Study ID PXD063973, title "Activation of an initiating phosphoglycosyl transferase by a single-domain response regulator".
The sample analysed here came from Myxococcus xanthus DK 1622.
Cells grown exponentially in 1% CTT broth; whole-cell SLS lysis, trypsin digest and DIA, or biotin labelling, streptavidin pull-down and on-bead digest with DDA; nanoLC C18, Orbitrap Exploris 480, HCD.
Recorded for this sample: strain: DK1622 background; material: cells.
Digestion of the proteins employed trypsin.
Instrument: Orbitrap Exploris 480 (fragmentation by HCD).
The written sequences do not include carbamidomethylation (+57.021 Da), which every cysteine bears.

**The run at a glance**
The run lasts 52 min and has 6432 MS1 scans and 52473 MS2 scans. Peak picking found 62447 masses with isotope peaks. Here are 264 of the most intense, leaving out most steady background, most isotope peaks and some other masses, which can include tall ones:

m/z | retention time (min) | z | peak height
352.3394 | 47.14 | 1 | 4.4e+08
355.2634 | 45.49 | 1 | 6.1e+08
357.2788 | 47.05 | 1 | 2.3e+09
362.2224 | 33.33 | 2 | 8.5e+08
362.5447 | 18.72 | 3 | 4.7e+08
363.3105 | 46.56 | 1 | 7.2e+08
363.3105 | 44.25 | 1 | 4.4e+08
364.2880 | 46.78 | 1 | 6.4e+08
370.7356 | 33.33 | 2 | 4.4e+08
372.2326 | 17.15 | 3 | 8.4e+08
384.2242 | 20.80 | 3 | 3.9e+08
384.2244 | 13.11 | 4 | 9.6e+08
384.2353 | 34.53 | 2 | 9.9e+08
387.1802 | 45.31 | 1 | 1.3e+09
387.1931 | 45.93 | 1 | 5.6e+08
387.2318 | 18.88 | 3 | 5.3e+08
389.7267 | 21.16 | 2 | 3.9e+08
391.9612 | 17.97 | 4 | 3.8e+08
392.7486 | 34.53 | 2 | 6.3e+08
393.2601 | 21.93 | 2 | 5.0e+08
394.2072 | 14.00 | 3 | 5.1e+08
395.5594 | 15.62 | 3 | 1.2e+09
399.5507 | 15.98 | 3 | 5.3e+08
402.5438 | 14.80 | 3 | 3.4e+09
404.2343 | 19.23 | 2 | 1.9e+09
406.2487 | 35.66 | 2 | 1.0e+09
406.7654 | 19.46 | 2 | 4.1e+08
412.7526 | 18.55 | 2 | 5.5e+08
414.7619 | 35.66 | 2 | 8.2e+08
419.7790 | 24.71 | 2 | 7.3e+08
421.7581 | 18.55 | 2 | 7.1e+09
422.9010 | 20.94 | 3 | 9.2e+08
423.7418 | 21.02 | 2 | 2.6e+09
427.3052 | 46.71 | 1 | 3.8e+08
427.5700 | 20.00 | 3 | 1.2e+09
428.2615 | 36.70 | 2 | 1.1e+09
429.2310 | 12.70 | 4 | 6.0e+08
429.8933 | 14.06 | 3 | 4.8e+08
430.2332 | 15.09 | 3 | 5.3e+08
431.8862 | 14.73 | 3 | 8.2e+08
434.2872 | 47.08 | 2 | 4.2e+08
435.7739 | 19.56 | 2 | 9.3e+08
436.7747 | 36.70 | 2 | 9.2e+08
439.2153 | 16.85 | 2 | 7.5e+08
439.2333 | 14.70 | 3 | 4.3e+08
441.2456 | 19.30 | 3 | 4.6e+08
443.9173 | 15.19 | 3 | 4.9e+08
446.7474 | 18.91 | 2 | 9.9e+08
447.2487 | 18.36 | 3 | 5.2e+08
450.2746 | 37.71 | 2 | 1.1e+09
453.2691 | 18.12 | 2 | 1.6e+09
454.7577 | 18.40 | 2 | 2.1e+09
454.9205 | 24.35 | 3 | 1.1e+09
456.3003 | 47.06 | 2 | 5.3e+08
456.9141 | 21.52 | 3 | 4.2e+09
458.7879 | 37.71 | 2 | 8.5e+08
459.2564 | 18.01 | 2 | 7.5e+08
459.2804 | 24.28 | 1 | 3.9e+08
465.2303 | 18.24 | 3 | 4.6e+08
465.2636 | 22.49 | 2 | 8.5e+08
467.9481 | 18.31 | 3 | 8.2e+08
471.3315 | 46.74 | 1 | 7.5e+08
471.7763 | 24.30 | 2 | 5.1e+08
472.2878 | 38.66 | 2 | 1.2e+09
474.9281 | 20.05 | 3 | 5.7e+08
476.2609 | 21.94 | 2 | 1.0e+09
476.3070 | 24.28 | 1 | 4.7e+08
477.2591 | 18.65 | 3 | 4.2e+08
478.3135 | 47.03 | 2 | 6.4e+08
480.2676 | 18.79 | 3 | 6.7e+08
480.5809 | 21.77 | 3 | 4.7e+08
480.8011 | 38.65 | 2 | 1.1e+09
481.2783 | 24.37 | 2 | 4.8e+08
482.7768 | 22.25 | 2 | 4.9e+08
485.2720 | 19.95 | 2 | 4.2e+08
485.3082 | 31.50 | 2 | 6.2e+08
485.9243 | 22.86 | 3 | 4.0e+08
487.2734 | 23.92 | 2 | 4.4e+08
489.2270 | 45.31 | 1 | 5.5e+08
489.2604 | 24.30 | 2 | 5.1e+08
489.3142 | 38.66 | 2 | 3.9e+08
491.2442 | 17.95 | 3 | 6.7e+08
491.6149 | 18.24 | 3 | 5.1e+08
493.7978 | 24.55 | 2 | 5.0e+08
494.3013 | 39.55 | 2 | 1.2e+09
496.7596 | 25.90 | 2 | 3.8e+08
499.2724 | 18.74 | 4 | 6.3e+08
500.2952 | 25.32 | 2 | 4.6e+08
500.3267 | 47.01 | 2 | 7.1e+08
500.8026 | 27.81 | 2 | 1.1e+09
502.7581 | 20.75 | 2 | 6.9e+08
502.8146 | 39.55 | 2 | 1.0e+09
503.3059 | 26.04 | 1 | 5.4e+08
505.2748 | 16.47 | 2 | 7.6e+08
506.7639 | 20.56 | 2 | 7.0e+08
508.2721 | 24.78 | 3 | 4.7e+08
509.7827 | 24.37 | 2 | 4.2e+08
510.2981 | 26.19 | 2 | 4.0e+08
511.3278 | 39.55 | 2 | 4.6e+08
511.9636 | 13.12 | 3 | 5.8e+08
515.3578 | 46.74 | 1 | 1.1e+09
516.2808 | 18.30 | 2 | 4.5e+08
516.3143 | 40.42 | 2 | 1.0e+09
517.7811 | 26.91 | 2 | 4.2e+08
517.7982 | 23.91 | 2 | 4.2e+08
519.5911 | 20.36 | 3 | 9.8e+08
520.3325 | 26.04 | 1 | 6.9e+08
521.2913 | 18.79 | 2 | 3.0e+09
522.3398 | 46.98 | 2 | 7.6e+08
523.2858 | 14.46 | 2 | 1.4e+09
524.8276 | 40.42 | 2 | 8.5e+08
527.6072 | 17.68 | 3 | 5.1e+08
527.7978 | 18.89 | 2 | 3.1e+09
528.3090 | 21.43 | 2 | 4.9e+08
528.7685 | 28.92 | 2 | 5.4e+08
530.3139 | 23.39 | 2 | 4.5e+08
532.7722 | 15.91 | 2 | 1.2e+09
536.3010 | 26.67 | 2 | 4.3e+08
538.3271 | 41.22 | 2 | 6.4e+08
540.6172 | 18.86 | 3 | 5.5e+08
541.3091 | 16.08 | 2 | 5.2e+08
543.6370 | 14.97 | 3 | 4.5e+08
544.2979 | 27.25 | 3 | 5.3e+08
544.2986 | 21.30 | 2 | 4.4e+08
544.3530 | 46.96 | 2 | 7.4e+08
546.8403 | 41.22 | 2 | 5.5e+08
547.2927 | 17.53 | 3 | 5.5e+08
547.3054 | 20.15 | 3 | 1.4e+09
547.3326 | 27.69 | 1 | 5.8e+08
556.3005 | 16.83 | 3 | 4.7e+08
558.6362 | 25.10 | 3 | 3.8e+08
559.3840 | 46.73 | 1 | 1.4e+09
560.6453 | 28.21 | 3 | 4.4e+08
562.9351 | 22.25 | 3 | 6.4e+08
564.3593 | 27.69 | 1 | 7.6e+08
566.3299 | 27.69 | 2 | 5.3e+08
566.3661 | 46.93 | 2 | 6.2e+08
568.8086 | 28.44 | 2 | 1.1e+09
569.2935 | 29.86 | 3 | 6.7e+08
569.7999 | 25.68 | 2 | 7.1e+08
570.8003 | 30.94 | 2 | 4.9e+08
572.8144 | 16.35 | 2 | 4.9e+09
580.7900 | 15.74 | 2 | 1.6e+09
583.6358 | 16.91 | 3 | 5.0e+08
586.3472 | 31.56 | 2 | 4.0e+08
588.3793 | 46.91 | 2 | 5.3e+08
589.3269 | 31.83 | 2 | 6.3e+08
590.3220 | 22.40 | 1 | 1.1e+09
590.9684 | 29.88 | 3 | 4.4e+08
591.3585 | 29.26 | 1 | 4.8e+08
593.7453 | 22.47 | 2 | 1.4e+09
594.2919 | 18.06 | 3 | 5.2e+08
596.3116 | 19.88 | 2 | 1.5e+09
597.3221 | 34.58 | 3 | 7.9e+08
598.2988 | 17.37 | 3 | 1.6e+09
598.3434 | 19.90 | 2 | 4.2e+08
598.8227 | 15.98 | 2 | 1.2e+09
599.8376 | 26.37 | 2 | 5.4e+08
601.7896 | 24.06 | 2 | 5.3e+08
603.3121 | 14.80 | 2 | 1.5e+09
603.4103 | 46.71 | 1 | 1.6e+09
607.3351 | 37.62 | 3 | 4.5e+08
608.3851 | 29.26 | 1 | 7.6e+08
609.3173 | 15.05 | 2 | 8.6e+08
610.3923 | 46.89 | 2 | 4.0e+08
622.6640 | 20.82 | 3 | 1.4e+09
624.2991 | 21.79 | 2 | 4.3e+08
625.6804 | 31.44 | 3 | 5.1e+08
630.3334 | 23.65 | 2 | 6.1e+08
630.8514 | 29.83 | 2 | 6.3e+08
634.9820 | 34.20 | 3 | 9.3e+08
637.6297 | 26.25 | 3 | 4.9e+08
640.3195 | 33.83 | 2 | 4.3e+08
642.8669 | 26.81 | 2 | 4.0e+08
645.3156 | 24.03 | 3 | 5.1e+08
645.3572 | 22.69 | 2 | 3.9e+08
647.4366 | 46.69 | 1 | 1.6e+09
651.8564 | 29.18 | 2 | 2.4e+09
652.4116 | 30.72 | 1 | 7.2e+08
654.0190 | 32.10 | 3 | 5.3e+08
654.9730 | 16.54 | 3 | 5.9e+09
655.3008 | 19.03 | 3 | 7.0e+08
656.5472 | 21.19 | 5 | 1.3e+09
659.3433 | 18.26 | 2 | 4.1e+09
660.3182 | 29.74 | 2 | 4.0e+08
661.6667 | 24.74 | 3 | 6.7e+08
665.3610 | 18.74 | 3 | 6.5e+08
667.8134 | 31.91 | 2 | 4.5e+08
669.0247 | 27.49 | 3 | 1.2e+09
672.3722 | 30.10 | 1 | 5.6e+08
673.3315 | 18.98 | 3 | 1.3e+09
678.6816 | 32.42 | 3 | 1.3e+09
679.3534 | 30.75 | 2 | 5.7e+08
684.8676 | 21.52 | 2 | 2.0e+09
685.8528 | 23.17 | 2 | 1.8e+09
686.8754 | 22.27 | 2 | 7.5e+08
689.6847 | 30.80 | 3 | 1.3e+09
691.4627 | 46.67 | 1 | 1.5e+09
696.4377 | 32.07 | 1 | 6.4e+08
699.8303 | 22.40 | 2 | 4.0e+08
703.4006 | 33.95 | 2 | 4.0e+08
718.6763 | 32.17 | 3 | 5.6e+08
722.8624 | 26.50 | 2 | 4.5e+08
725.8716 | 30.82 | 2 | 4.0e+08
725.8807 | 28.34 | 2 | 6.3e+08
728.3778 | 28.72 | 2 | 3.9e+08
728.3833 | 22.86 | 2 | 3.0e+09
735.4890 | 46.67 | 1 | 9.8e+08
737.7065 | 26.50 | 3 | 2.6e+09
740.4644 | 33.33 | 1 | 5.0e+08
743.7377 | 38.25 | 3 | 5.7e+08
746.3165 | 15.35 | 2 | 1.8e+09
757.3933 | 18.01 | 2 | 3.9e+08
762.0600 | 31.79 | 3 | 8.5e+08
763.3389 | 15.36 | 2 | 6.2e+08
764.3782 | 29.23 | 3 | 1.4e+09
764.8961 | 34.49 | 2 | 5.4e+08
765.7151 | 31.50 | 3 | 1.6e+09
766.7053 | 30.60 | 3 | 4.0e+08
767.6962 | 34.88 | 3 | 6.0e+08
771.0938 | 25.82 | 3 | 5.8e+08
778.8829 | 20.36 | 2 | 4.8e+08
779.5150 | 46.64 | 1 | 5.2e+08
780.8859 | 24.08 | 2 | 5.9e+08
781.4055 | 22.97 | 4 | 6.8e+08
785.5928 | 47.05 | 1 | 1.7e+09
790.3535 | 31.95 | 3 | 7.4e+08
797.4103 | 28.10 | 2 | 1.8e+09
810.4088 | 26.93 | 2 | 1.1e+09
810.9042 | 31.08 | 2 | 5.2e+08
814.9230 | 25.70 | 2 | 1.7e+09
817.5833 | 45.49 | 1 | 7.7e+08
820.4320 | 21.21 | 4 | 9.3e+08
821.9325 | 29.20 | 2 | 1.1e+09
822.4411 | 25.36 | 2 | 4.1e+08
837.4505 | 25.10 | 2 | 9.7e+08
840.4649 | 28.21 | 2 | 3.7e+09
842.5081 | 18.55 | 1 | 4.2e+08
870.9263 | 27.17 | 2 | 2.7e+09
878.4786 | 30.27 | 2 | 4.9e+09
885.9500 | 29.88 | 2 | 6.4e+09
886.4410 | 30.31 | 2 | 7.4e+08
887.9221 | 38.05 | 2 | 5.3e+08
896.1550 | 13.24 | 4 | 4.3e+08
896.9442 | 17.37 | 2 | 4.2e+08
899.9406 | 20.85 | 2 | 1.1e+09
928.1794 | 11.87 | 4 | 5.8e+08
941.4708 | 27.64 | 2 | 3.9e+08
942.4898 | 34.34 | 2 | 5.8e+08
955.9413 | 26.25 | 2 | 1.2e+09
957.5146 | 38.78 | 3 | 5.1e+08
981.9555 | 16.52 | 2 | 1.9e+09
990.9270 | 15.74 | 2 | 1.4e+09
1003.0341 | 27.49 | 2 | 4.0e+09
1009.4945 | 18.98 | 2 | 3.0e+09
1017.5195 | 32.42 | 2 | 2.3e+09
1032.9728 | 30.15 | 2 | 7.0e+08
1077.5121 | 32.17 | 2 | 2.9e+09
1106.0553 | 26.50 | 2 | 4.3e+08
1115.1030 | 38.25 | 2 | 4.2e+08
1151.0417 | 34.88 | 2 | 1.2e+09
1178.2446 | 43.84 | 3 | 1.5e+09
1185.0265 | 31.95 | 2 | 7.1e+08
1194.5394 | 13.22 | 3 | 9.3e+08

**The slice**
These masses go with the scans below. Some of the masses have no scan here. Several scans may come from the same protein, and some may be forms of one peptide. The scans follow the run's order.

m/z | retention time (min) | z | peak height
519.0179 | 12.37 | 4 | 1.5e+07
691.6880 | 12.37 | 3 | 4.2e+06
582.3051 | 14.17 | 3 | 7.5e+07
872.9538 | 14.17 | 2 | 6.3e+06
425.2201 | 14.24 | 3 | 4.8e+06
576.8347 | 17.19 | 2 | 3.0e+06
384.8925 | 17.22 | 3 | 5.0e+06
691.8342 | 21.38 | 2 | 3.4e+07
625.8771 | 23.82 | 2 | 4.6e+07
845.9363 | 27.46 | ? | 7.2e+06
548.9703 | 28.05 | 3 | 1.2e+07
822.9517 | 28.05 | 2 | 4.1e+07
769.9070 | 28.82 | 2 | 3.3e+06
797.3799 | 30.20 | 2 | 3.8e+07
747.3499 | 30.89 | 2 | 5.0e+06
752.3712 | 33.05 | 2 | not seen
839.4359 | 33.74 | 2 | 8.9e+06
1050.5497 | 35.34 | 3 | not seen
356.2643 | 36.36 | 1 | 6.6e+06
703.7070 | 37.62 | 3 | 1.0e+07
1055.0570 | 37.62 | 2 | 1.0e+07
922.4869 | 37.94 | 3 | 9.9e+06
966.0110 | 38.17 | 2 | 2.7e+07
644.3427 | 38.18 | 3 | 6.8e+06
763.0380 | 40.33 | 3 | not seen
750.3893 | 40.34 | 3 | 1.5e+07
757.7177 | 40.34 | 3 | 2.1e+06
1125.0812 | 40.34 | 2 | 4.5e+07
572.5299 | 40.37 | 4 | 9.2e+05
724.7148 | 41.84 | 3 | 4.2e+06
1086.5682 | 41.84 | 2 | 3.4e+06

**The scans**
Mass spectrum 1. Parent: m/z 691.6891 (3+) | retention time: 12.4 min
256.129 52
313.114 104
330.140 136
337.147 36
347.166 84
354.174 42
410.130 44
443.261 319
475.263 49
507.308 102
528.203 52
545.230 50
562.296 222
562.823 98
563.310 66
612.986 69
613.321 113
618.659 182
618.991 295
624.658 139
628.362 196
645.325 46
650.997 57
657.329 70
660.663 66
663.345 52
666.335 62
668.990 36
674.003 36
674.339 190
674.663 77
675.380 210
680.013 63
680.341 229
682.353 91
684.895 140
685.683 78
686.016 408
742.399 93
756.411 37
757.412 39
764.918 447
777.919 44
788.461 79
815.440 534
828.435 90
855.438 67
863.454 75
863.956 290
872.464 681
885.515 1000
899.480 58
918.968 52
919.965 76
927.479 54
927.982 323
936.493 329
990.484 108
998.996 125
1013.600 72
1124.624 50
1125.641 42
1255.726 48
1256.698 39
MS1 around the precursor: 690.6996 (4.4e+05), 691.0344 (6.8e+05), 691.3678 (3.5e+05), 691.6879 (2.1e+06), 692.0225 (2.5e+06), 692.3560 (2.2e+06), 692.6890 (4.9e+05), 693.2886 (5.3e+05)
Peak annotations: y3 +GDR = 347.166; y4 +K = 475.263; y5 +S = 562.296; y6 +I = 675.380; y7 +I = 788.461; y8 +P = 885.515; y8^2 = 443.261; y9 +K = 1013.600; y9^2 = 507.308; y11 +NQ = 1255.726; y11^2 = 628.362; y12^2 +L = 684.895; y13^2 +C = 764.918; y14^2 +T = 815.440; y15^2 +N = 872.464; y16^2 +Q = 936.493; b3 +SNQ = 330.140; b5 +NT = 545.230; b15^2 = 863.956; y10-NH3 = 1124.624; y10-NH3^2 = 562.823; y13-NH3^2 = 756.411; y15-H2O^2 = 863.454; y16-H2O^2 = 927.479; y16-NH3^2 = 927.982; b3-NH3 = 313.114; b5-NH3 = 528.203; b15-NH3^2 = 855.438; precursor-H2O^3 = 685.683; precursor-NH3^3 = 686.016
ID: SNQNTCLNQKPIISKGDR
P(correct): 99%
Protein: DNA-directed RNA polymerase subunit beta (rpoB, Q1D7U3)

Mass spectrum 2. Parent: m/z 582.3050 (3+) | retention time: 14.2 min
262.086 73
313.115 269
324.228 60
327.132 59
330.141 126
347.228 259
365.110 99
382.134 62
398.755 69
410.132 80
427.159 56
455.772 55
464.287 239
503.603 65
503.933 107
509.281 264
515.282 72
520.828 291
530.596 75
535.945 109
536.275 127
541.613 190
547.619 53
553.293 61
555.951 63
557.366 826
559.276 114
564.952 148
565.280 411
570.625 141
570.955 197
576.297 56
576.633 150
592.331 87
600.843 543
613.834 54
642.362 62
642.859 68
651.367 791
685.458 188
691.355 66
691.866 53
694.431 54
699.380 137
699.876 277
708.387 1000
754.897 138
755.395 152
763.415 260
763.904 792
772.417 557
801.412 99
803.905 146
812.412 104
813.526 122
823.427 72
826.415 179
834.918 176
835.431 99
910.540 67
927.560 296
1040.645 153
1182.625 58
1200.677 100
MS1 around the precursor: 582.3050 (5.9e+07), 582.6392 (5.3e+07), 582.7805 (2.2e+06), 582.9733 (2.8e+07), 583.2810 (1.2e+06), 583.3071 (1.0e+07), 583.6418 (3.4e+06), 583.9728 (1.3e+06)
Against scan 1, this peptide measures about 328.15 Da lighter. The peaks in common include that scan's b3. Moved by the same mass, divided by the ion's charge: scan 1's y6 to 347.228 (y3 here), y8 to 557.366 (y5 here), y9 to 685.458 (y6 here), y11 to 927.560 (y8 here), y11^2 to 464.287 (y8^2 here).
Peak annotations: y3 +ISK = 347.228; y5 +PI = 557.366; y6 +K = 685.458; y7 +Q = 813.526; y8 +N = 927.560; y8^2 = 464.287; y9 +L = 1040.645; y9^2 = 520.828; y10 +C = 1200.677; y10^2 = 600.843; y11^2 +T = 651.367; y12^2 +N = 708.387; y13^2 +Q = 772.417; y13^3 = 515.282; y14^3 +N = 553.293; b3 +SNQ = 330.141; y8-NH3 = 910.540; y8-NH3^2 = 455.772; y10-NH3^2 = 592.331; y11-H2O^2 = 642.362; y11-NH3^2 = 642.859; y12-H2O^2 = 699.380; y12-NH3^2 = 699.876; y13-H2O^2 = 763.415; y13-NH3^2 = 763.904; b3-NH3 = 313.115; b4-NH3 = 427.159; precursor-H2O^3 = 576.297; precursor-NH3^3 = 576.633; internal TC = 262.086; internal PII = 324.228
ID: SNQNTCLNQKPIISK
P(correct): 99%
Protein: DNA-directed RNA polymerase subunit beta (rpoB, Q1D7U3)

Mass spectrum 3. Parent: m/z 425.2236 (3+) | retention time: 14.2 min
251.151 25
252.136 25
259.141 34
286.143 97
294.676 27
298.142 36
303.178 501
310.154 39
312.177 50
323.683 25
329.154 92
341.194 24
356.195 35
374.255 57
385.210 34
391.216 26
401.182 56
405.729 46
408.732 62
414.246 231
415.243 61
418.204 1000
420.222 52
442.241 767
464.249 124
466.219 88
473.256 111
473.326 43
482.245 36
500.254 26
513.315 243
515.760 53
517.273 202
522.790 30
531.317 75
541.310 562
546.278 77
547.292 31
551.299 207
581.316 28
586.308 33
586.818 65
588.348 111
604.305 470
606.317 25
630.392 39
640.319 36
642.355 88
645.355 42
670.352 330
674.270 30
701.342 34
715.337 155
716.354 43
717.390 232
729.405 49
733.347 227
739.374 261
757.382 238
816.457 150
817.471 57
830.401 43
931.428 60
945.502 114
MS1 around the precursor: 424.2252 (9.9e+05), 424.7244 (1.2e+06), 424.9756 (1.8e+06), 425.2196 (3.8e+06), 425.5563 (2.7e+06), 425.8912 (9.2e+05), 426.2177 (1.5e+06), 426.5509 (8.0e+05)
Peak annotations: y3 +AGR = 303.178; y4 +D = 418.204; y5 +V = 517.273; y5^2 = 259.141; y6 +S = 604.305; y7 +E = 733.347; y9 +IV = 945.502; y9^2 = 473.256; b3 +RDG = 329.154; b4 +I = 442.241; b5 +V = 541.310; b6 +E = 670.352; b7 +S = 757.382; y4-NH3 = 401.182; y7-H2O = 715.337; y9-H2O^2 = 464.249; b7-H2O = 739.374; a4 = 414.246; a5 = 513.315; a6 = 642.355; internal DGIV = 385.210
ID: RDGIVESVDAGR
P(correct): 90%
Protein: DNA-directed RNA polymerase subunit beta (rpoB, Q1D7U3)

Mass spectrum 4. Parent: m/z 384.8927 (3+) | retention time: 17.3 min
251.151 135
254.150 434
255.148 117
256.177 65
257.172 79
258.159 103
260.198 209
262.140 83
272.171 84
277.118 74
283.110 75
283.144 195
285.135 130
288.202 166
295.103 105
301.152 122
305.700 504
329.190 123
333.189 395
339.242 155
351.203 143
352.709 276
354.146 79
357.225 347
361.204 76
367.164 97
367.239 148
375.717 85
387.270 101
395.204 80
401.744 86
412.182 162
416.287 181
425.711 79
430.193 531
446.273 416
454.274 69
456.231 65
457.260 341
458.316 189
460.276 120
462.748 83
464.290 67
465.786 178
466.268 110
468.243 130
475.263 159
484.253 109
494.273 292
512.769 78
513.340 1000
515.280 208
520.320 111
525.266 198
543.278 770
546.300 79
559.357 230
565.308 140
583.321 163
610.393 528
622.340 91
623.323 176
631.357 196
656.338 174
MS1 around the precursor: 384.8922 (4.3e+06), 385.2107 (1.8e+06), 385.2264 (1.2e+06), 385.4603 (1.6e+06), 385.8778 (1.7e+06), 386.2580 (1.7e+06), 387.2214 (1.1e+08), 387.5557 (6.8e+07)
Peak annotations: y2 +IK = 260.198; y4 +GV = 416.287; y5 +P = 513.340; y5^2 = 257.172; y6 +P = 610.393; y6^2 = 305.700; b3 +KGD = 301.152; b4 +E = 430.193; b5 +L = 543.278; b4-H2O = 412.182; b5-H2O = 525.266; a5 = 515.280; internal PGV = 254.150; internal PPGV = 351.203; internal PPGVI = 464.290
ID: KGDELPPGVIK
P(correct): 99%
Protein: DNA-directed RNA polymerase subunit beta (rpoB, Q1D7U3)

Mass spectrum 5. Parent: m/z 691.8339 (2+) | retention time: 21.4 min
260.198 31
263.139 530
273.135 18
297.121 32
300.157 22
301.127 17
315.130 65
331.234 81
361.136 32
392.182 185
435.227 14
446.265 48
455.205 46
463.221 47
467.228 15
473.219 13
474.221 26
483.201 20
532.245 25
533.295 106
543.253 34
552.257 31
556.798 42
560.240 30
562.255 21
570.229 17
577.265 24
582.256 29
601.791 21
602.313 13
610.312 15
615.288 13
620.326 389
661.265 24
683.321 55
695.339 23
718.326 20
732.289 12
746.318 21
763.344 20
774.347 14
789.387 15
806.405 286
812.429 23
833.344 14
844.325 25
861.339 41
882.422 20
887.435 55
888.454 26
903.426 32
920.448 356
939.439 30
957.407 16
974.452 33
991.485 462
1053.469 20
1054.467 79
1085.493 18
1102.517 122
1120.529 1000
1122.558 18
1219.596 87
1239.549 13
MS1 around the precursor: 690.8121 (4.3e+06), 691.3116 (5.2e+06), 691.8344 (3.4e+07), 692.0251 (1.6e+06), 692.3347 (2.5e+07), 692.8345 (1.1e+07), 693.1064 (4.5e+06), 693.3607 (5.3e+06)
Peak annotations: y2 +IK = 260.198; y3 +A = 331.234; y4 +D = 446.265; y5 +S = 533.295; y6 +S = 620.326; y7 +W = 806.405; y8 +N = 920.448; y9 +A = 991.485; y10 +E = 1120.529; y11 +V = 1219.596; b2 +YV = 263.139; b3 +E = 392.182; b4 +A = 463.221; b5 +N = 577.265; b6 +W = 763.344; y6-H2O = 602.313; y7-NH3 = 789.387; y8-NH3 = 903.426; y9-NH3 = 974.452; y10-H2O = 1102.517; y10-NH3^2 = 552.257; y11-NH3^2 = 601.791; b5-NH3 = 560.240; b6-NH3 = 746.318; b7-NH3 = 833.344; a4 = 435.227; precursor-NH3^2 = 683.321; internal EAN-H2O = 297.121; internal VEA = 300.157; internal EAN = 315.130; internal SSDA = 361.136
ID: YVEANWSSDAIK
P(correct): 99%
Protein: DNA-directed RNA polymerase subunit beta (rpoB, Q1D7U3)

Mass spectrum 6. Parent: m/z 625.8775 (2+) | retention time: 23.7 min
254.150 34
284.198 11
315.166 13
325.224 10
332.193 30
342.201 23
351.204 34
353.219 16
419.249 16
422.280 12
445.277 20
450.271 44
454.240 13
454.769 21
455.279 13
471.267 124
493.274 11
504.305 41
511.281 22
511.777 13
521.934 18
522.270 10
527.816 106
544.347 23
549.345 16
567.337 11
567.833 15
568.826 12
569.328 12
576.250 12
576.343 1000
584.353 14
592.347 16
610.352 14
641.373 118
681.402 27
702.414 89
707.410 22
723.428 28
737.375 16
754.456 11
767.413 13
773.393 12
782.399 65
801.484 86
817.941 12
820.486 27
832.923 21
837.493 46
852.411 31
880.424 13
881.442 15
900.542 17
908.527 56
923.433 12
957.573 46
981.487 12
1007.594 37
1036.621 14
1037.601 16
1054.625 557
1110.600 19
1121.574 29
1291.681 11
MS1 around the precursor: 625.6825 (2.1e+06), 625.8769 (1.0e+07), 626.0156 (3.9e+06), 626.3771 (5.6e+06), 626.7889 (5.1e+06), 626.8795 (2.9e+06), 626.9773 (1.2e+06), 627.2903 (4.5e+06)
Peak annotations: y3 +NAK = 332.193; y4 +I = 445.277; y5 +V = 544.347; y7 +GT = 702.414; y8 +V = 801.484; y10 +GV = 957.573; y11 +P = 1054.625; y11^2 = 527.816; y12^2 +P = 576.343; b4 = 351.204; b5 +V = 450.271; b6 +V = 549.345; b8 +GT = 707.410; y3-NH3 = 315.166; y11-H2O = 1036.621; y11-NH3 = 1037.601; y12-H2O^2 = 567.337; y12-NH3^2 = 567.833; a5 = 422.280; internal PGV = 254.150; internal PGVV = 353.219
ID: VPPGVVGTVINAK
P(correct): 99%
Protein: DNA-directed RNA polymerase subunit beta (rpoB, Q1D7U3)
Likely interfering peptide: GALTATHLGGAGNLGLPQAR, charge 3, m/z 625.68; its peaks: y4 = 471.267; y5 = 584.353; y6 = 641.373; y7 = 754.456; y12 = 1110.600; b13 = 1121.574; b15 = 1291.681

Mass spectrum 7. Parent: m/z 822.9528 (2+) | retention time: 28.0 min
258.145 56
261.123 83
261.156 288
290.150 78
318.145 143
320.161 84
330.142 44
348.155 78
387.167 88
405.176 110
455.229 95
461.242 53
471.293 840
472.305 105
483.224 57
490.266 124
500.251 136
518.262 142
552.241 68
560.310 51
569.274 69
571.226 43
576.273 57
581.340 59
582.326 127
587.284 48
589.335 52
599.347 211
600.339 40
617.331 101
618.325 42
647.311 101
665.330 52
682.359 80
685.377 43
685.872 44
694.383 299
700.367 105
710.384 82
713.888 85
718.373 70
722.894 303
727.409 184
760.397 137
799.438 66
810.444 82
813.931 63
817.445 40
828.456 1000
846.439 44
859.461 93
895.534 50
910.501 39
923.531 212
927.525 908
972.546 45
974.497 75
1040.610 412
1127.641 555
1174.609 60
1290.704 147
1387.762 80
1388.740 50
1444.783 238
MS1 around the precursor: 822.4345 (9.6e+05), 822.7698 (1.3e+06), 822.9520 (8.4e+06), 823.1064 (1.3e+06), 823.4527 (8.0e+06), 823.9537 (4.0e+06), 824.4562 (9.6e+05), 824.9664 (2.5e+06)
Peak annotations: y3 +GGK = 261.156; y5 +PL = 471.293; y6 +Q = 599.347; y7 +Q = 727.409; y8 +T = 828.456; y9 +V = 927.525; y10 +L = 1040.610; y11 +S = 1127.641; y12 +Y = 1290.704; y13 +P = 1387.762; y13^2 = 694.383; y14 +G = 1444.783; y14^2 = 722.894; b3 +SIG = 258.145; b5 +PY = 518.262; b7 +SL = 718.373; b8 +V = 817.445; b11 +TQQ = 1174.609; y6-NH3 = 582.326; y7-NH3 = 710.384; y8-H2O = 810.444; y9-NH3 = 910.501; y13-H2O^2 = 685.377; y13-NH3^2 = 685.872; y14-H2O^2 = 713.888; b5-H2O = 500.251; b6-H2O = 587.284; b7-H2O = 700.367; b8-H2O = 799.438; a5 = 490.266; internal PY = 261.123; internal GPY = 318.145; internal PYS-H2O = 330.142; internal PYS = 348.155; internal GPYS = 405.176; internal PYSL = 461.242; internal PYSLV = 560.310
ID: SIGPYSLVTQQPLGGK
P(correct): 99%
Protein: DNA-directed RNA polymerase subunit beta (rpoB, Q1D7U3)

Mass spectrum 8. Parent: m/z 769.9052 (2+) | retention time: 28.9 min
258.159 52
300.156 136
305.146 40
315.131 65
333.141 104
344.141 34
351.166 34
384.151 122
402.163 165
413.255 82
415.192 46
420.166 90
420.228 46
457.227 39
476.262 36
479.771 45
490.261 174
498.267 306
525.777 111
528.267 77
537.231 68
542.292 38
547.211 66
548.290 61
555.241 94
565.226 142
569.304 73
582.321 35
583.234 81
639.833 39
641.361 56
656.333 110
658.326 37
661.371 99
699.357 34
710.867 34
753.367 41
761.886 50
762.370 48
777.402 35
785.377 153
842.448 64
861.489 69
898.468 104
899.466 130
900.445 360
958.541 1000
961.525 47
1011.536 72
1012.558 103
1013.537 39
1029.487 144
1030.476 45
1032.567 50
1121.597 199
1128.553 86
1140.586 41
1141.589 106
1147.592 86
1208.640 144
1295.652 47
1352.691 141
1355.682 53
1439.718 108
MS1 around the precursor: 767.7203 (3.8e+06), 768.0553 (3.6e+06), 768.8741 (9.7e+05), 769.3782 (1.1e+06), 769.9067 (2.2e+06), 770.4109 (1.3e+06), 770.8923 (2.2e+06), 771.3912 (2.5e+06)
Peak annotations: y4 = 498.267; y5 +A = 569.304; y6 +S = 656.333; y7 +E = 785.377; y8 +L = 898.468; y9 +L = 1011.536; y10 +E = 1140.586; b3 +ALD = 300.156; b5 +VE = 528.267; b6 +L = 641.361
ID: ALDVELLESAPPER
P(correct): 99%
Protein: DNA-directed RNA polymerase subunit beta (rpoB, Q1D7U3)

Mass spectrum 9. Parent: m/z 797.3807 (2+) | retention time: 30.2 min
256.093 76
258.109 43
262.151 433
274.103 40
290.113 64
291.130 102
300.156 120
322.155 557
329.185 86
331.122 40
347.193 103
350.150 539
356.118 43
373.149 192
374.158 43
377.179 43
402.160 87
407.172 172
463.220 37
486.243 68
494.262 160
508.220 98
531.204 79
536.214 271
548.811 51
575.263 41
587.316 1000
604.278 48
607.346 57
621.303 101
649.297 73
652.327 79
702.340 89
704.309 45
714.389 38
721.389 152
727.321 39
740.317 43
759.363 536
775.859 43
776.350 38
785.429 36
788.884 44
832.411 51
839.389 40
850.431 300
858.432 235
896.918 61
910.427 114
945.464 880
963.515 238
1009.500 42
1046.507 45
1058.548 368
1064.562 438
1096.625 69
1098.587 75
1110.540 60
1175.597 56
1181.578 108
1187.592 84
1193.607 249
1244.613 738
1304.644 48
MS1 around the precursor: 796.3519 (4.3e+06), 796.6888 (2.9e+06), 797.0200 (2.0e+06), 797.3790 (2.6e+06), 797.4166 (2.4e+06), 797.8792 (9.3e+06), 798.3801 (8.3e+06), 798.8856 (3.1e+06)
Peak annotations: y2 +SR = 262.151; y3 +D = 377.179; y5 +PL = 587.316; y6 +D = 702.340; y7 +G = 759.363; y8 +V = 858.432; y9 +S = 945.464; y10 +I = 1058.548; y11 +E = 1187.592; y12 +G = 1244.613; b2 +YW = 350.150; b3 +G = 407.172; b4 +E = 536.214; b5 +I = 649.297; a2 = 322.155; a4 = 508.220; a5 = 621.303; internal WGE = 373.149
ID: YWGEISVGDPLDSR
P(correct): 99%
Protein: DNA-directed RNA polymerase subunit beta (rpoB, Q1D7U3)
Likely interfering peptide: ELGIATVAVYSEADR, charge 2, m/z 797.41; its peaks: b3 = 300.156; y6 = 740.317; y7 = 839.389; y8 = 910.427; y9 = 1009.500; y10 = 1110.540; y11 = 1181.578

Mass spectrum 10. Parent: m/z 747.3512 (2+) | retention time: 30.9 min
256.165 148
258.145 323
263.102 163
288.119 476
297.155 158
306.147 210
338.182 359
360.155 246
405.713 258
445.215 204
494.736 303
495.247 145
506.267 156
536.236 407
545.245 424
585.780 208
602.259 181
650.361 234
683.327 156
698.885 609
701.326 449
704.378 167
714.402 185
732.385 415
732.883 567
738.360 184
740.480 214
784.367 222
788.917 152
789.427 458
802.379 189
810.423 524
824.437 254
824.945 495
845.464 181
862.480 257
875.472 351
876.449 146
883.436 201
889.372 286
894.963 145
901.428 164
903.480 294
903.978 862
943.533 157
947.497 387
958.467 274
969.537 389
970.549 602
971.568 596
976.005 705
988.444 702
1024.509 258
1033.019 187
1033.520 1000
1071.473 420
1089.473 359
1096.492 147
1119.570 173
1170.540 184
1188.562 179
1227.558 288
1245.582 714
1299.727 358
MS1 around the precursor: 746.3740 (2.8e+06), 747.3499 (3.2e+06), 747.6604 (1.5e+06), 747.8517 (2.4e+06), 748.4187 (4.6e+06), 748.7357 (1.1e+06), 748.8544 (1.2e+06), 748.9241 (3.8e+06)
Peak annotations: y3 +GVM = 306.147; y5 +TV = 506.267; b3 +TGE = 288.119; b8 = 889.372; b9 +V = 988.444; b10 +T = 1089.473; b11 +V = 1188.562; b12 +G = 1245.582; b10-H2O = 1071.473; b11-H2O = 1170.540; b12-H2O = 1227.558; precursor-H2O^2 = 738.360
ID: TGEPFDQNVTVGVM
P(correct): 85%
Protein: DNA-directed RNA polymerase subunit beta (rpoB, Q1D7U3)

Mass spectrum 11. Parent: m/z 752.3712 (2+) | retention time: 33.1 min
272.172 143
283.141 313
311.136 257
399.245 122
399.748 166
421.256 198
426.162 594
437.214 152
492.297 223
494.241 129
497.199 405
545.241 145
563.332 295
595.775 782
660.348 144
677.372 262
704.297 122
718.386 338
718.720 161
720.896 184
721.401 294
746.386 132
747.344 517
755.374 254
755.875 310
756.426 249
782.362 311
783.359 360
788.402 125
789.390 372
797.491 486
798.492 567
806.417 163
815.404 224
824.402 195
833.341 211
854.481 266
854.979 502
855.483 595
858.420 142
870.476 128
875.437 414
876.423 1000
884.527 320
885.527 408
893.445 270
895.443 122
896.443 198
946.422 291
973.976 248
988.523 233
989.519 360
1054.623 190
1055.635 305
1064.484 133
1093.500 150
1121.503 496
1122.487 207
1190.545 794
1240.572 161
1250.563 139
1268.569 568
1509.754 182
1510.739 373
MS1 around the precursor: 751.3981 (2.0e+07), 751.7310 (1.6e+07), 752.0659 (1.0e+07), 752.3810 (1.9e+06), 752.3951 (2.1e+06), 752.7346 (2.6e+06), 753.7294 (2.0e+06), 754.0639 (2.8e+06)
Peak annotations: y6 = 704.297; y7 +E = 833.341; y8 +L = 946.422; y9 +F = 1093.500; y10 +P = 1190.545; y10^2 = 595.775
ID: SLIPFLENDDANR
P(correct): 80%
Protein: DNA-directed RNA polymerase subunit beta (rpoB, Q1D7U3), if the peptide is right

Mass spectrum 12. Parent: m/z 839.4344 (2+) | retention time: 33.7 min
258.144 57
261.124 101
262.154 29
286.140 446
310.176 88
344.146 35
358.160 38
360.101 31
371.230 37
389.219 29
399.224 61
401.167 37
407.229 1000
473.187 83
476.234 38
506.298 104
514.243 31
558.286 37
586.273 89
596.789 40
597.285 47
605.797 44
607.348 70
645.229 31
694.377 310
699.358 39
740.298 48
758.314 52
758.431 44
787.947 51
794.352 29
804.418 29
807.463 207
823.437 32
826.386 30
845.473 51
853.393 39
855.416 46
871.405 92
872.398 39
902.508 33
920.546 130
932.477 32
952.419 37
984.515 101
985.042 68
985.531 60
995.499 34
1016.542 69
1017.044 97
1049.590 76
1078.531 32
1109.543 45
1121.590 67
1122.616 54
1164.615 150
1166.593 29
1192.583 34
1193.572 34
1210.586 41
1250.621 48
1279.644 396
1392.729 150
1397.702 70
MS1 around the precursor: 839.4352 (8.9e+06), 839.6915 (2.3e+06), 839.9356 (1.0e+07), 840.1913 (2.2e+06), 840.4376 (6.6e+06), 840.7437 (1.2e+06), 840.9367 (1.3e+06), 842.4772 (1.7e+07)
Peak annotations: y2 +YK = 310.176; y3 +P = 407.229; y4 +V = 506.298; y5 +T = 607.348; y6 +S = 694.377; y7 +L = 807.463; y8 +L = 920.546; y9 +E = 1049.590; y10 +D = 1164.615; y11 +D = 1279.644; y12 +L = 1392.729; b3 +GDI = 286.140; b4 +L = 399.224; b7 +DDE = 758.314; b8 +L = 871.405; y3-H2O = 389.219; b8-H2O = 853.393; a3 = 258.144; a4 = 371.230; internal PY = 261.124; internal LDD = 344.146; internal DEL = 358.160; internal DDE = 360.101; internal LDDE = 473.187
ID: GDILDDELLSTVPYK
P(correct): 99%
Protein: DNA-directed RNA polymerase subunit beta (rpoB, Q1D7U3)
Likely interfering peptide: APIFEGYAQLIAEEK, charge 2, m/z 839.94; its peaks: y4 = 476.234; y10 = 1121.590; y11 = 1250.621; y12 = 1397.702

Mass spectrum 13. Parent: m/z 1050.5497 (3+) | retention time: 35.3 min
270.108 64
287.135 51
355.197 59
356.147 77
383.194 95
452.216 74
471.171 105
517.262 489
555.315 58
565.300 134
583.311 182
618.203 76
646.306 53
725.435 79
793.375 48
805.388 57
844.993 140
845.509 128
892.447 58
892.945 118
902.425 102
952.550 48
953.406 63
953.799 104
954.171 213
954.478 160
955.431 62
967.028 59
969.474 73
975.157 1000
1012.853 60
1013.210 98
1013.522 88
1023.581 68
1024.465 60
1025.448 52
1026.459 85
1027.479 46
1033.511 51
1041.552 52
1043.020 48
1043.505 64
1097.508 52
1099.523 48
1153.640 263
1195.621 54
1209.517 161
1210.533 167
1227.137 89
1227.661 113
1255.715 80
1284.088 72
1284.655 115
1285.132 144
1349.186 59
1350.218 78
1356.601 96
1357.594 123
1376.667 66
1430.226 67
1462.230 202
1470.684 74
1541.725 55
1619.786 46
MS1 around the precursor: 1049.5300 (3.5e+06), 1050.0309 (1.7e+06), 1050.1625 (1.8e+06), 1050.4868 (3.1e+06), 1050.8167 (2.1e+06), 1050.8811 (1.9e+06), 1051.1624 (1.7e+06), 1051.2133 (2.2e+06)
Peak annotations: y7 = 725.435; y9 +LN = 952.550; y16^2 = 844.993; y18^2 +ED = 967.028; y19^2 +L = 1023.581; y21^2 +PY = 1153.640; y22^2 +M(+15.99) = 1227.137; y23^2 +D = 1284.655; y24^2 +E = 1349.186; y26^2 +PE = 1462.230; y26^3 = 975.157; y27^3 +L = 1012.853; b19^2 = 1099.523; y26-CH4SO^2 = 1430.226
ID: ILPEEDM(+15.99)PYLEDGRPVDIVLNPLGVPSR
P(correct): 90%
Protein: DNA-directed RNA polymerase subunit beta (rpoB, Q1D7U3)
Likely interfering peptide: SLPDGIPVAGMAGDQQAALFGQACFEPGESK, charge 3, m/z 1050.16; its peaks: y5 = 517.262; b6 = 583.311; y6 = 646.306; y7 = 793.375; y8 = 953.406; y11 = 1209.517

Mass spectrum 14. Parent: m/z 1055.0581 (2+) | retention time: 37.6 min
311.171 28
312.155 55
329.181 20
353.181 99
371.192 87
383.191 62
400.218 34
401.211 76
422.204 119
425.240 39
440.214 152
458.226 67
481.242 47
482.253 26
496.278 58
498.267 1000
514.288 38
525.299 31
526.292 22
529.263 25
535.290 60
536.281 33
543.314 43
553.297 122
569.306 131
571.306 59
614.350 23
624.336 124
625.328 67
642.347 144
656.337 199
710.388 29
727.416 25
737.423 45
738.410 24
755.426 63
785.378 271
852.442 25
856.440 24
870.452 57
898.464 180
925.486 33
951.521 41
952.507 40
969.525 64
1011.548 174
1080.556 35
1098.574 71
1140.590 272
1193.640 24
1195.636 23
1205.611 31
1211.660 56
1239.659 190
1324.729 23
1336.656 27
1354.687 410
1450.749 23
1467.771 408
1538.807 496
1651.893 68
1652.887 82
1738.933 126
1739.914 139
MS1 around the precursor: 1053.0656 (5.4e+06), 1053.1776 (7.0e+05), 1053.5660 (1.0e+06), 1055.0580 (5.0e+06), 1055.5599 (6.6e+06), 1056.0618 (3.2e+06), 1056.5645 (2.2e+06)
Compared with scan 8, the neutral mass is about 570.31 Da heavier. Recurring here: that scan's y4, y5, y6, y7, y8, y9 and y10. Moved by the same mass: that scan's b3 to 870.452 (b8 here), b5 to 1098.574 (b10 here), b6 to 1211.660 (b11 here).
Peak annotations: y3 +PER = 401.211; y4 +P = 498.267; y5 +A = 569.306; y6 +S = 656.337; y7 +E = 785.378; y8 +L = 898.464; y9 +L = 1011.548; y10 +E = 1140.590; y11 +V = 1239.659; y12 +D = 1354.687; y13 +L = 1467.771; y14 +A = 1538.807; y15 +L = 1651.893; y16 +S = 1738.933; b3 +ELQ = 371.192; b4 +S = 458.226; b5 +L = 571.306; b6 +A = 642.347; b7 +L = 755.426; b8 +D = 870.452; b9 +V = 969.525; b10 +E = 1098.574; b11 +L = 1211.660; b12 +L = 1324.729; y4-NH3 = 481.242; y13-NH3 = 1450.749; y17-NH3^2 = 925.486; b3-H2O = 353.181; b4-H2O = 440.214; b5-H2O = 553.297; b6-H2O = 624.336; b7-H2O = 737.423; b7-NH3 = 738.410; b8-H2O = 852.442; b9-H2O = 951.521; b9-NH3 = 952.507; b10-H2O = 1080.556; b11-H2O = 1193.640; a5 = 543.314; a6 = 614.350; internal LQS-H2O = 311.171; internal LQS = 329.181; internal QSLA = 400.218; y15+i = 1652.887
ID: ELQSLALDVELLESAPPER
P(correct): 99%
Protein: DNA-directed RNA polymerase subunit beta (rpoB, Q1D7U3)

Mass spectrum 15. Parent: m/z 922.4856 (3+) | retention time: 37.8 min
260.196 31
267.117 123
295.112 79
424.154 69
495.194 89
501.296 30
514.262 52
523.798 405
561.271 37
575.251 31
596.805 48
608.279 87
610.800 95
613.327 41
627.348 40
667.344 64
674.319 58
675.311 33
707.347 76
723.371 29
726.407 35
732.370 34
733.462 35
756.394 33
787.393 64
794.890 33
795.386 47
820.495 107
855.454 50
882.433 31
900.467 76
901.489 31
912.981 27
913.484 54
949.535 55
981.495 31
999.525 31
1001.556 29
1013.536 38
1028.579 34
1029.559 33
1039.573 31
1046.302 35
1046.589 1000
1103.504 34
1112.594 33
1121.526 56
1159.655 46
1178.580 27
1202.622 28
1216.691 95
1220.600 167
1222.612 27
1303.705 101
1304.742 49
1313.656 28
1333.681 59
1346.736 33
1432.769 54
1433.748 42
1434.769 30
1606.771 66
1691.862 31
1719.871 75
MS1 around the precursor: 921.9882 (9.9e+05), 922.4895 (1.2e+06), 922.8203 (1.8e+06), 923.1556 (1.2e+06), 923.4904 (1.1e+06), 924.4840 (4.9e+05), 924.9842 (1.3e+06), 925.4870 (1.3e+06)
Peak annotations: y2 +LK = 260.196; y6 = 733.462; y7 +S = 820.495; y8 +E = 949.535; y9 +P = 1046.589; y9^2 = 523.798; y10 +L = 1159.655; y11 +G = 1216.691; y12 +S = 1303.705; y13 +E = 1432.769; b2 +MY = 295.112; b3 +E = 424.154; b4 +A = 495.194; b5 +I = 608.279; b6 +V = 707.347; b10 = 1121.526; b10^2 = 561.271; b11 +V = 1220.600; b11^2 = 610.800; b12 +L = 1333.681; b12^2 = 667.344; b15 +ESG = 1606.771; b16 +L = 1719.871; y9-H2O = 1028.579; y9-NH3 = 1029.559; b10-H2O = 1103.504; b15-H2O^2 = 794.890; b15-NH3^2 = 795.386; a2 = 267.117; a16 = 1691.862; internal PESFN = 575.251; internal PESFNV = 674.319
ID: MYEAIVKGDNVLESGLPESFNVLLK
P(correct): 99%
Protein: DNA-directed RNA polymerase subunit beta (rpoB, Q1D7U3)

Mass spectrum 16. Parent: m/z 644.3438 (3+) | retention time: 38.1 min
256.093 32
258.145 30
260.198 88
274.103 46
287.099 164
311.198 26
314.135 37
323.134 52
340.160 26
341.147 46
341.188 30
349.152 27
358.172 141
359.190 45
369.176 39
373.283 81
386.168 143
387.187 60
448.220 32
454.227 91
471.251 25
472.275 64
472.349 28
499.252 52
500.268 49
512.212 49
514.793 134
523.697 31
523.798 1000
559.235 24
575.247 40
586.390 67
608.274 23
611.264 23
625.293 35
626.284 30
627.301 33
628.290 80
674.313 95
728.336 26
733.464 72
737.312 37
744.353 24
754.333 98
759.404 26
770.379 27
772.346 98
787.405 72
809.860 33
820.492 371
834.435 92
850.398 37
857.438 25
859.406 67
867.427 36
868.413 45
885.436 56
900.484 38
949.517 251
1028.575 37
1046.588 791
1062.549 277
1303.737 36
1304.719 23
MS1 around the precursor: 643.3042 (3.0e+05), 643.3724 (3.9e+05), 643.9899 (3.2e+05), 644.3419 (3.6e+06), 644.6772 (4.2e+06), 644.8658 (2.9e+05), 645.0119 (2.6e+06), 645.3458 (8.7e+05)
Compared with scan 15, the neutral mass is about 834.43 Da lighter. Shared peaks include scan 15's y2, y6, y7, y9 and y9^2. Shifted by that mass: scan 15's b10 to 287.099 (b3 here), b11 to 386.168 (b4 here), b12 to 499.252 (b5 here), b15 to 772.346 (b8 here), b16 to 885.436 (b9 here).
Peak annotations: y2 +LK = 260.198; y3 +L = 373.283; y4 +V = 472.349; y5 +N = 586.390; y6 +F = 733.464; y7 +S = 820.492; y9 +PE = 1046.588; y9^2 = 523.798; y12 +SGL = 1303.737; b3 +GDN = 287.099; b4 +V = 386.168; b5 +L = 499.252; b6 +E = 628.290; b8 +SG = 772.346; b9 +L = 885.436; y9-H2O = 1028.575; y9-H2O^2 = 514.793; b6-NH3 = 611.264; b8-H2O = 754.333; b9-H2O = 867.427; b9-NH3 = 868.413; a4 = 358.172; a8 = 744.353; a9 = 857.438; internal ESG-H2O = 256.093; internal SGL = 258.145; internal ESG = 274.103; internal PES = 314.135; internal SFN = 349.152; internal LESG = 387.187; internal SFNV = 448.220; internal PESFN = 575.247; internal PESFNV = 674.313
ID: GDNVLESGLPESFNVLLK
P(correct): 99%
Protein: DNA-directed RNA polymerase subunit beta (rpoB, Q1D7U3)

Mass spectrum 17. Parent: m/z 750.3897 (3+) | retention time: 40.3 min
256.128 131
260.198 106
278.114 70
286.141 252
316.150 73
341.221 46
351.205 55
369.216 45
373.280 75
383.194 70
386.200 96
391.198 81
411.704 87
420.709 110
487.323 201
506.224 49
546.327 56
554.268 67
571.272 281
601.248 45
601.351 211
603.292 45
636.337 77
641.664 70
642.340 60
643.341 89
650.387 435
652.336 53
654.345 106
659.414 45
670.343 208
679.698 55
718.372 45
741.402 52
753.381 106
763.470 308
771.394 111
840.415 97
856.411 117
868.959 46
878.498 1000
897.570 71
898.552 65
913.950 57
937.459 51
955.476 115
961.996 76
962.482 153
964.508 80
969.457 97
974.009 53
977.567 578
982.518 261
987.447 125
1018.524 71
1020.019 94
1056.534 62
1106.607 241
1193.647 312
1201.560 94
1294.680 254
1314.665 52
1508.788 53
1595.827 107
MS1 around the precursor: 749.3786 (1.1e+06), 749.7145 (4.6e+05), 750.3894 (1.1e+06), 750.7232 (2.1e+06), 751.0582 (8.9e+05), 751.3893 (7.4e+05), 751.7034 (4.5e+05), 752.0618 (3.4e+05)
Peak annotations: y2 +LK = 260.198; y3 +L = 373.280; y4 +N = 487.323; y5 +Y = 650.387; y6 +I = 763.470; y7 +D = 878.498; y8 +V = 977.567; y9 +E = 1106.607; y10 +S = 1193.647; y11 +T = 1294.680; y13 +DV = 1508.788; y14 +S = 1595.827; y18^2 = 982.518; b3 +ADV = 286.141; b4 +P = 383.194; b7 +ASL = 654.345; b9 +SD = 856.411; b10 +V = 955.476; b11 +T = 1056.534; y18-NH3^2 = 974.009; b7-H2O = 636.337; b10-H2O = 937.459; internal PAS = 256.128; internal YN = 278.114; internal LSD = 316.150; internal NLL = 341.221; internal PASL = 369.216; internal IYN = 391.198; internal DIYN = 506.224; internal PASLSD = 571.272
ID: ADVPASLSDVTSEVDIYNLLK
P(correct): 99%
Protein: DNA-directed RNA polymerase subunit beta (rpoB, Q1D7U3)

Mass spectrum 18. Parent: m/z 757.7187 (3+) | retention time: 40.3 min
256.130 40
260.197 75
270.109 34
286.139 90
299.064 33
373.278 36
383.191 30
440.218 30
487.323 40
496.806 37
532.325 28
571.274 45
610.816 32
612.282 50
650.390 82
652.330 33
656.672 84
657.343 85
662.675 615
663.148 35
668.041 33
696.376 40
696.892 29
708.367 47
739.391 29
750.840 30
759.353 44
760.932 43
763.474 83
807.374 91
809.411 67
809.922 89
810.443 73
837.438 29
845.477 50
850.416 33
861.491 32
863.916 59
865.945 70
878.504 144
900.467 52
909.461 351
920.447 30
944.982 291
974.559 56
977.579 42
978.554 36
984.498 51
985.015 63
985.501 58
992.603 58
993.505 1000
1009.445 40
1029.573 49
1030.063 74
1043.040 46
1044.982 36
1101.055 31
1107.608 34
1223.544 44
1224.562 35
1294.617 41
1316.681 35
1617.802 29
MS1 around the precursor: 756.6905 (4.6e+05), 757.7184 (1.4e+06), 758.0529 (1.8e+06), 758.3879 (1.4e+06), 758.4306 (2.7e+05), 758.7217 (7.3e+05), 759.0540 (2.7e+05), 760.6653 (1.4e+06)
Relative to scan 17, this peptide measures about 21.99 Da heavier. Shared peaks include scan 17's b4, y2, y3, y4, y5, y6, y7 and y8. Moved by the same mass, divided by the ion's charge: scan 17's y11 to 1316.681, y14 to 1617.802, y18^2 to 993.505.
Peak annotations: y2 +LK = 260.197; y3 +L = 373.278; y4 +N = 487.323; y5 +Y = 650.390; y6 +I = 763.474; y7 +D = 878.504; y8 +V = 977.579; y11 +TSE(+21.98) = 1316.681; y12^2 +V = 708.367; y14 +SD = 1617.802; y14^2 = 809.411; y15^2 +L = 865.945; y16^2 +S = 909.461; y17^2 +A = 944.982; y18^2 +P = 993.505; y18^3 = 662.675; y19^2 +V = 1043.040; b3 +ADV = 286.139; b4 +P = 383.191; y16-H2O^2 = 900.467; y18-H2O^2 = 984.498; internal PAS = 256.130; internal PASLSD = 571.274
ID: ADVPASLSDVTSEVDIYNLLK, carrying a sodium ion in place of a proton (+21.982 Da) at an undetermined site
P(correct): 90%
Protein: DNA-directed RNA polymerase subunit beta (rpoB, Q1D7U3)

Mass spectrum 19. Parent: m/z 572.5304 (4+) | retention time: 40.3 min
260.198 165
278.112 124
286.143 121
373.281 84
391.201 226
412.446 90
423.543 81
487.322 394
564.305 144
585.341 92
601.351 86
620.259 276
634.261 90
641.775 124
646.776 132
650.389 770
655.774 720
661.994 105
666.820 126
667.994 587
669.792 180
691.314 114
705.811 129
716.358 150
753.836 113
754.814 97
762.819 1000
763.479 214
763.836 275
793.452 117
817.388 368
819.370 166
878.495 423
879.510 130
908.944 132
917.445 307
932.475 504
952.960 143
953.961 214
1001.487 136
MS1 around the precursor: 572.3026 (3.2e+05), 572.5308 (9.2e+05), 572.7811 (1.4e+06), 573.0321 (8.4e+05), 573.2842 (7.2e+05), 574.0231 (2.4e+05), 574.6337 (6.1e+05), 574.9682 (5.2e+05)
Relative to scan 17, this peptide measures about 37.95 Da heavier. Shared peaks include that scan's b3, y2, y3, y4, y5, y6 and y7. Shifted by that mass, divided by the ion's charge: scan 17's y18^2 to 1001.487.
Peak annotations: y2 +LK = 260.198; y3 +L = 373.281; y4 +N = 487.322; y5 +Y = 650.389; y6 +I = 763.479; y7 +D = 878.495; y11^2 = 666.820; y12^2 +V = 716.358; y14^2 +SD = 817.388; y16^2 +SL = 917.445; y17^2 +A = 952.960; y18^2 +P = 1001.487; b3 +ADV = 286.143; y16-NH3^2 = 908.944; internal IYN = 391.201
ID: ADVPASLSDVTSEVDIYNLLK, carrying a calcium ion in place of two protons (+37.947 Da) at an undetermined site
P(correct): 90%
Protein: DNA-directed RNA polymerase subunit beta (rpoB, Q1D7U3)

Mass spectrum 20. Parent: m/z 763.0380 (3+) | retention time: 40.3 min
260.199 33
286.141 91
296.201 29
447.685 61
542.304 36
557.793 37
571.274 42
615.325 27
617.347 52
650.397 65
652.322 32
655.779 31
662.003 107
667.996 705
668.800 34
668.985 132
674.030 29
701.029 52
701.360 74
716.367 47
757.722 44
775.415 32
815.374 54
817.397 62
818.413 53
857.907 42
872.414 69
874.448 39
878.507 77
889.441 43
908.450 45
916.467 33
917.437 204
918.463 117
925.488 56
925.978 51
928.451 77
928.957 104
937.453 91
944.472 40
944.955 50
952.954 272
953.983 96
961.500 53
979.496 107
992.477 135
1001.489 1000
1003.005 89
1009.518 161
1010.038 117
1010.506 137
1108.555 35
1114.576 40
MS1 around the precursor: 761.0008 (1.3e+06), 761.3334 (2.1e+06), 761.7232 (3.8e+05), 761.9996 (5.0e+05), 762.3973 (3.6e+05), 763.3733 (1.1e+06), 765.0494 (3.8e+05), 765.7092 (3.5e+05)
Peak annotations: y2 +LK = 260.199; y5 +YNL = 650.397; y7 +DI = 878.507; y12^2 = 716.367; y14^2 +SD = 817.397; y16^2 +SL = 917.437; y17^2 +A = 952.954; y18^2 +P = 1001.489; y18^3 = 667.996; y20^2 +DV = 1108.555; b3 +ADV = 286.141; y16-H2O^2 = 908.450; y17-NH3^2 = 944.472; y18-H2O^2 = 992.477; b10-H2O = 937.453; internal PASLSD = 571.274
ID: ADVPASLSDVTSEVDIYNLLK with a calcium ion in place of two protons (+37.947 Da) (unlocalised)
P(correct): 40%
Protein: DNA-directed RNA polymerase subunit beta (rpoB, Q1D7U3), if the peptide is right

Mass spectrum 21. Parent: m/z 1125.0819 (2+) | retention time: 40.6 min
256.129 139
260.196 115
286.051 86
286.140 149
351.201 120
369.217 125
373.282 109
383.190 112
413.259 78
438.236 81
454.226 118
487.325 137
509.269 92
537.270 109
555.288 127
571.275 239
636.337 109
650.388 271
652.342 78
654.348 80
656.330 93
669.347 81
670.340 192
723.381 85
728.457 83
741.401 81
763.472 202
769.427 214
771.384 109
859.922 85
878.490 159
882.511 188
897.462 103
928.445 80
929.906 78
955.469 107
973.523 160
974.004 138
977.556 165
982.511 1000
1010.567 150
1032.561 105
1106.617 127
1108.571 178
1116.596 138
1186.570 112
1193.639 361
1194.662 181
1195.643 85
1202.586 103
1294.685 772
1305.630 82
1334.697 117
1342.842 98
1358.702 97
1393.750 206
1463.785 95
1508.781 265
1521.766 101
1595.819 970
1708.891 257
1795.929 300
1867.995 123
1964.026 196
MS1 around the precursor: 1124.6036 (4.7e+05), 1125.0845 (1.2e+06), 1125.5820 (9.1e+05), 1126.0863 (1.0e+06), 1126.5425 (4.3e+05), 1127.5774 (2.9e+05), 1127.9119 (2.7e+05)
The same neutral mass as scan 17, in a different charge state and at about the same time. The peaks in common include scan 17's y7, y8, y9, y10, y11, y13, y14 and y18^2.
Peak annotations: y2 +LK = 260.196; y3 +L = 373.282; y4 +N = 487.325; y5 +Y = 650.388; y6 +I = 763.472; y7 +D = 878.490; y8 +V = 977.556; y9 +E = 1106.617; y10 +S = 1193.639; y11 +T = 1294.685; y12 +V = 1393.750; y13 +D = 1508.781; y14 +S = 1595.819; y15 +L = 1708.891; y16 +S = 1795.929; y18 +PA = 1964.026; y18^2 = 982.511; b3 +ADV = 286.140; b4 +P = 383.190; b5 +A = 454.226; b7 +SL = 654.348; b10 +SDV = 955.469; y18-H2O^2 = 973.523; y18-NH3^2 = 974.004; b7-H2O = 636.337; b8-H2O = 723.381; internal PAS = 256.129; internal PASLSD = 571.275
ID: ADVPASLSDVTSEVDIYNLLK
P(correct): 99%
Protein: DNA-directed RNA polymerase subunit beta (rpoB, Q1D7U3)

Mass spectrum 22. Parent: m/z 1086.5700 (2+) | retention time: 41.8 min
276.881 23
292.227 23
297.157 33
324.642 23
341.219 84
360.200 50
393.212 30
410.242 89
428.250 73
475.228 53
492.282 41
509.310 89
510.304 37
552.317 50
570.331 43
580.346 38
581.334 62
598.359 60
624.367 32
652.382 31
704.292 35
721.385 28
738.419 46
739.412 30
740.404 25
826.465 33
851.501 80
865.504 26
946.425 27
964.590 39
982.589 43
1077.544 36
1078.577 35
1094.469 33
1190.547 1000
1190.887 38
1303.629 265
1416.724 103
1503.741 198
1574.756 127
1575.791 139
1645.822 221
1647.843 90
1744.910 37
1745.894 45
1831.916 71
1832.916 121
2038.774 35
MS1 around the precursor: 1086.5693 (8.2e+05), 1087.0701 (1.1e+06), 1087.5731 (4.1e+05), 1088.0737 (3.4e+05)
Peak annotations: y3 +ANR = 360.200; y4 +D = 475.228; y6 +ND = 704.292; y8 +LE = 946.425; y10 +PF = 1190.547; y11 +I = 1303.629; y12 +L = 1416.724; y13 +S = 1503.741; y15 +AA = 1645.822; y16 +V = 1744.910; y17 +S = 1831.916; b3 +QLV = 341.219; b4 +S = 428.250; b6 +VA = 598.359; b10 = 982.589; b4-H2O = 410.242; b5-H2O = 509.310; b6-H2O = 580.346; b6-NH3 = 581.334; b8-H2O = 738.419; b8-NH3 = 739.412; b9-H2O = 851.501; b10-H2O = 964.590; y17+i = 1832.916
ID: QLVSVAASLIPFLENDDANR
P(correct): 99%
Protein: DNA-directed RNA polymerase subunit beta (rpoB, Q1D7U3)

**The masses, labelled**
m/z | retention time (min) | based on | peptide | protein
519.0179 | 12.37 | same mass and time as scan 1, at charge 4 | SNQNTCLNQKPIISKGDR | rpoB
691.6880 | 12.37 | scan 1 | SNQNTCLNQKPIISKGDR | rpoB
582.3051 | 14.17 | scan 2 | SNQNTCLNQKPIISK | rpoB
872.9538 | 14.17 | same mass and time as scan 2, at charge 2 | SNQNTCLNQKPIISK | rpoB
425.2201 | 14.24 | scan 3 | RDGIVESVDAGR | rpoB
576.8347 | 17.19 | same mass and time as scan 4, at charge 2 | KGDELPPGVIK | rpoB
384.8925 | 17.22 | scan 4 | KGDELPPGVIK | rpoB
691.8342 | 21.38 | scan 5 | YVEANWSSDAIK | rpoB
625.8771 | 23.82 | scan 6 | VPPGVVGTVINAK | rpoB
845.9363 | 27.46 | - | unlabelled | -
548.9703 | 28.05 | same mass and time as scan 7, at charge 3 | SIGPYSLVTQQPLGGK | rpoB
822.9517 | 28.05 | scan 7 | SIGPYSLVTQQPLGGK | rpoB
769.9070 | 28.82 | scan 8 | ALDVELLESAPPER | rpoB
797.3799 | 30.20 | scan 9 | YWGEISVGDPLDSR | rpoB
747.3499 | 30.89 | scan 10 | TGEPFDQNVTVGVM | rpoB
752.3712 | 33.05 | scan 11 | SLIPFLENDDANR (uncertain) | rpoB, if the peptide is right
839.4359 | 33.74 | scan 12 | GDILDDELLSTVPYK | rpoB
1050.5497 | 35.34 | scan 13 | ILPEEDM(+15.99)PYLEDGRPVDIVLNPLGVPSR | rpoB
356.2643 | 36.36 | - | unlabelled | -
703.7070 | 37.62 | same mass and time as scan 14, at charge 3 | ELQSLALDVELLESAPPER | rpoB
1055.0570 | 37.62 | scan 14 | ELQSLALDVELLESAPPER | rpoB
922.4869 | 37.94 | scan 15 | MYEAIVKGDNVLESGLPESFNVLLK | rpoB
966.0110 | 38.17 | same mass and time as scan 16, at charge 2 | GDNVLESGLPESFNVLLK | rpoB
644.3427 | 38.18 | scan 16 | GDNVLESGLPESFNVLLK | rpoB
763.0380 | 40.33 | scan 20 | ADVPASLSDVTSEVDIYNLLK with a calcium ion in place of two protons (+37.947 Da) (unlocalised) (only a guess) | rpoB, if the peptide is right
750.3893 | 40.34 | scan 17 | ADVPASLSDVTSEVDIYNLLK | rpoB
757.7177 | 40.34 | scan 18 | ADVPASLSDVTSEVDIYNLLK and a sodium ion in place of a proton (+21.982 Da), position not fixed by the fragments | rpoB
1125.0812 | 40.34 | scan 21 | ADVPASLSDVTSEVDIYNLLK | rpoB
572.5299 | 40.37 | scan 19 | ADVPASLSDVTSEVDIYNLLK with a calcium ion in place of two protons (+37.947 Da) (unlocalised) | rpoB
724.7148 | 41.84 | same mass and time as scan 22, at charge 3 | QLVSVAASLIPFLENDDANR | rpoB
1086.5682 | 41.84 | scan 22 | QLVSVAASLIPFLENDDANR | rpoB

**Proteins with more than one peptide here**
- Scans 1, 2, 3, 4, 5, 6, 7, 8, 9, 10, 12, 13, 14, 15, 16, 17, 18, 19, 21 and 22: 17 peptides of DNA-directed RNA polymerase subunit beta (rpoB, Q1D7U3). These scans cover residues 681-700, 742-753, 758-778, 782-799, 943-955, 1023-1051, 1079-1089, 1120-1147, 1172-1183, 1255-1268, 1285-1300 and 1342-1385 of its 1408 residues. Scans 11 and 20 may belong here too.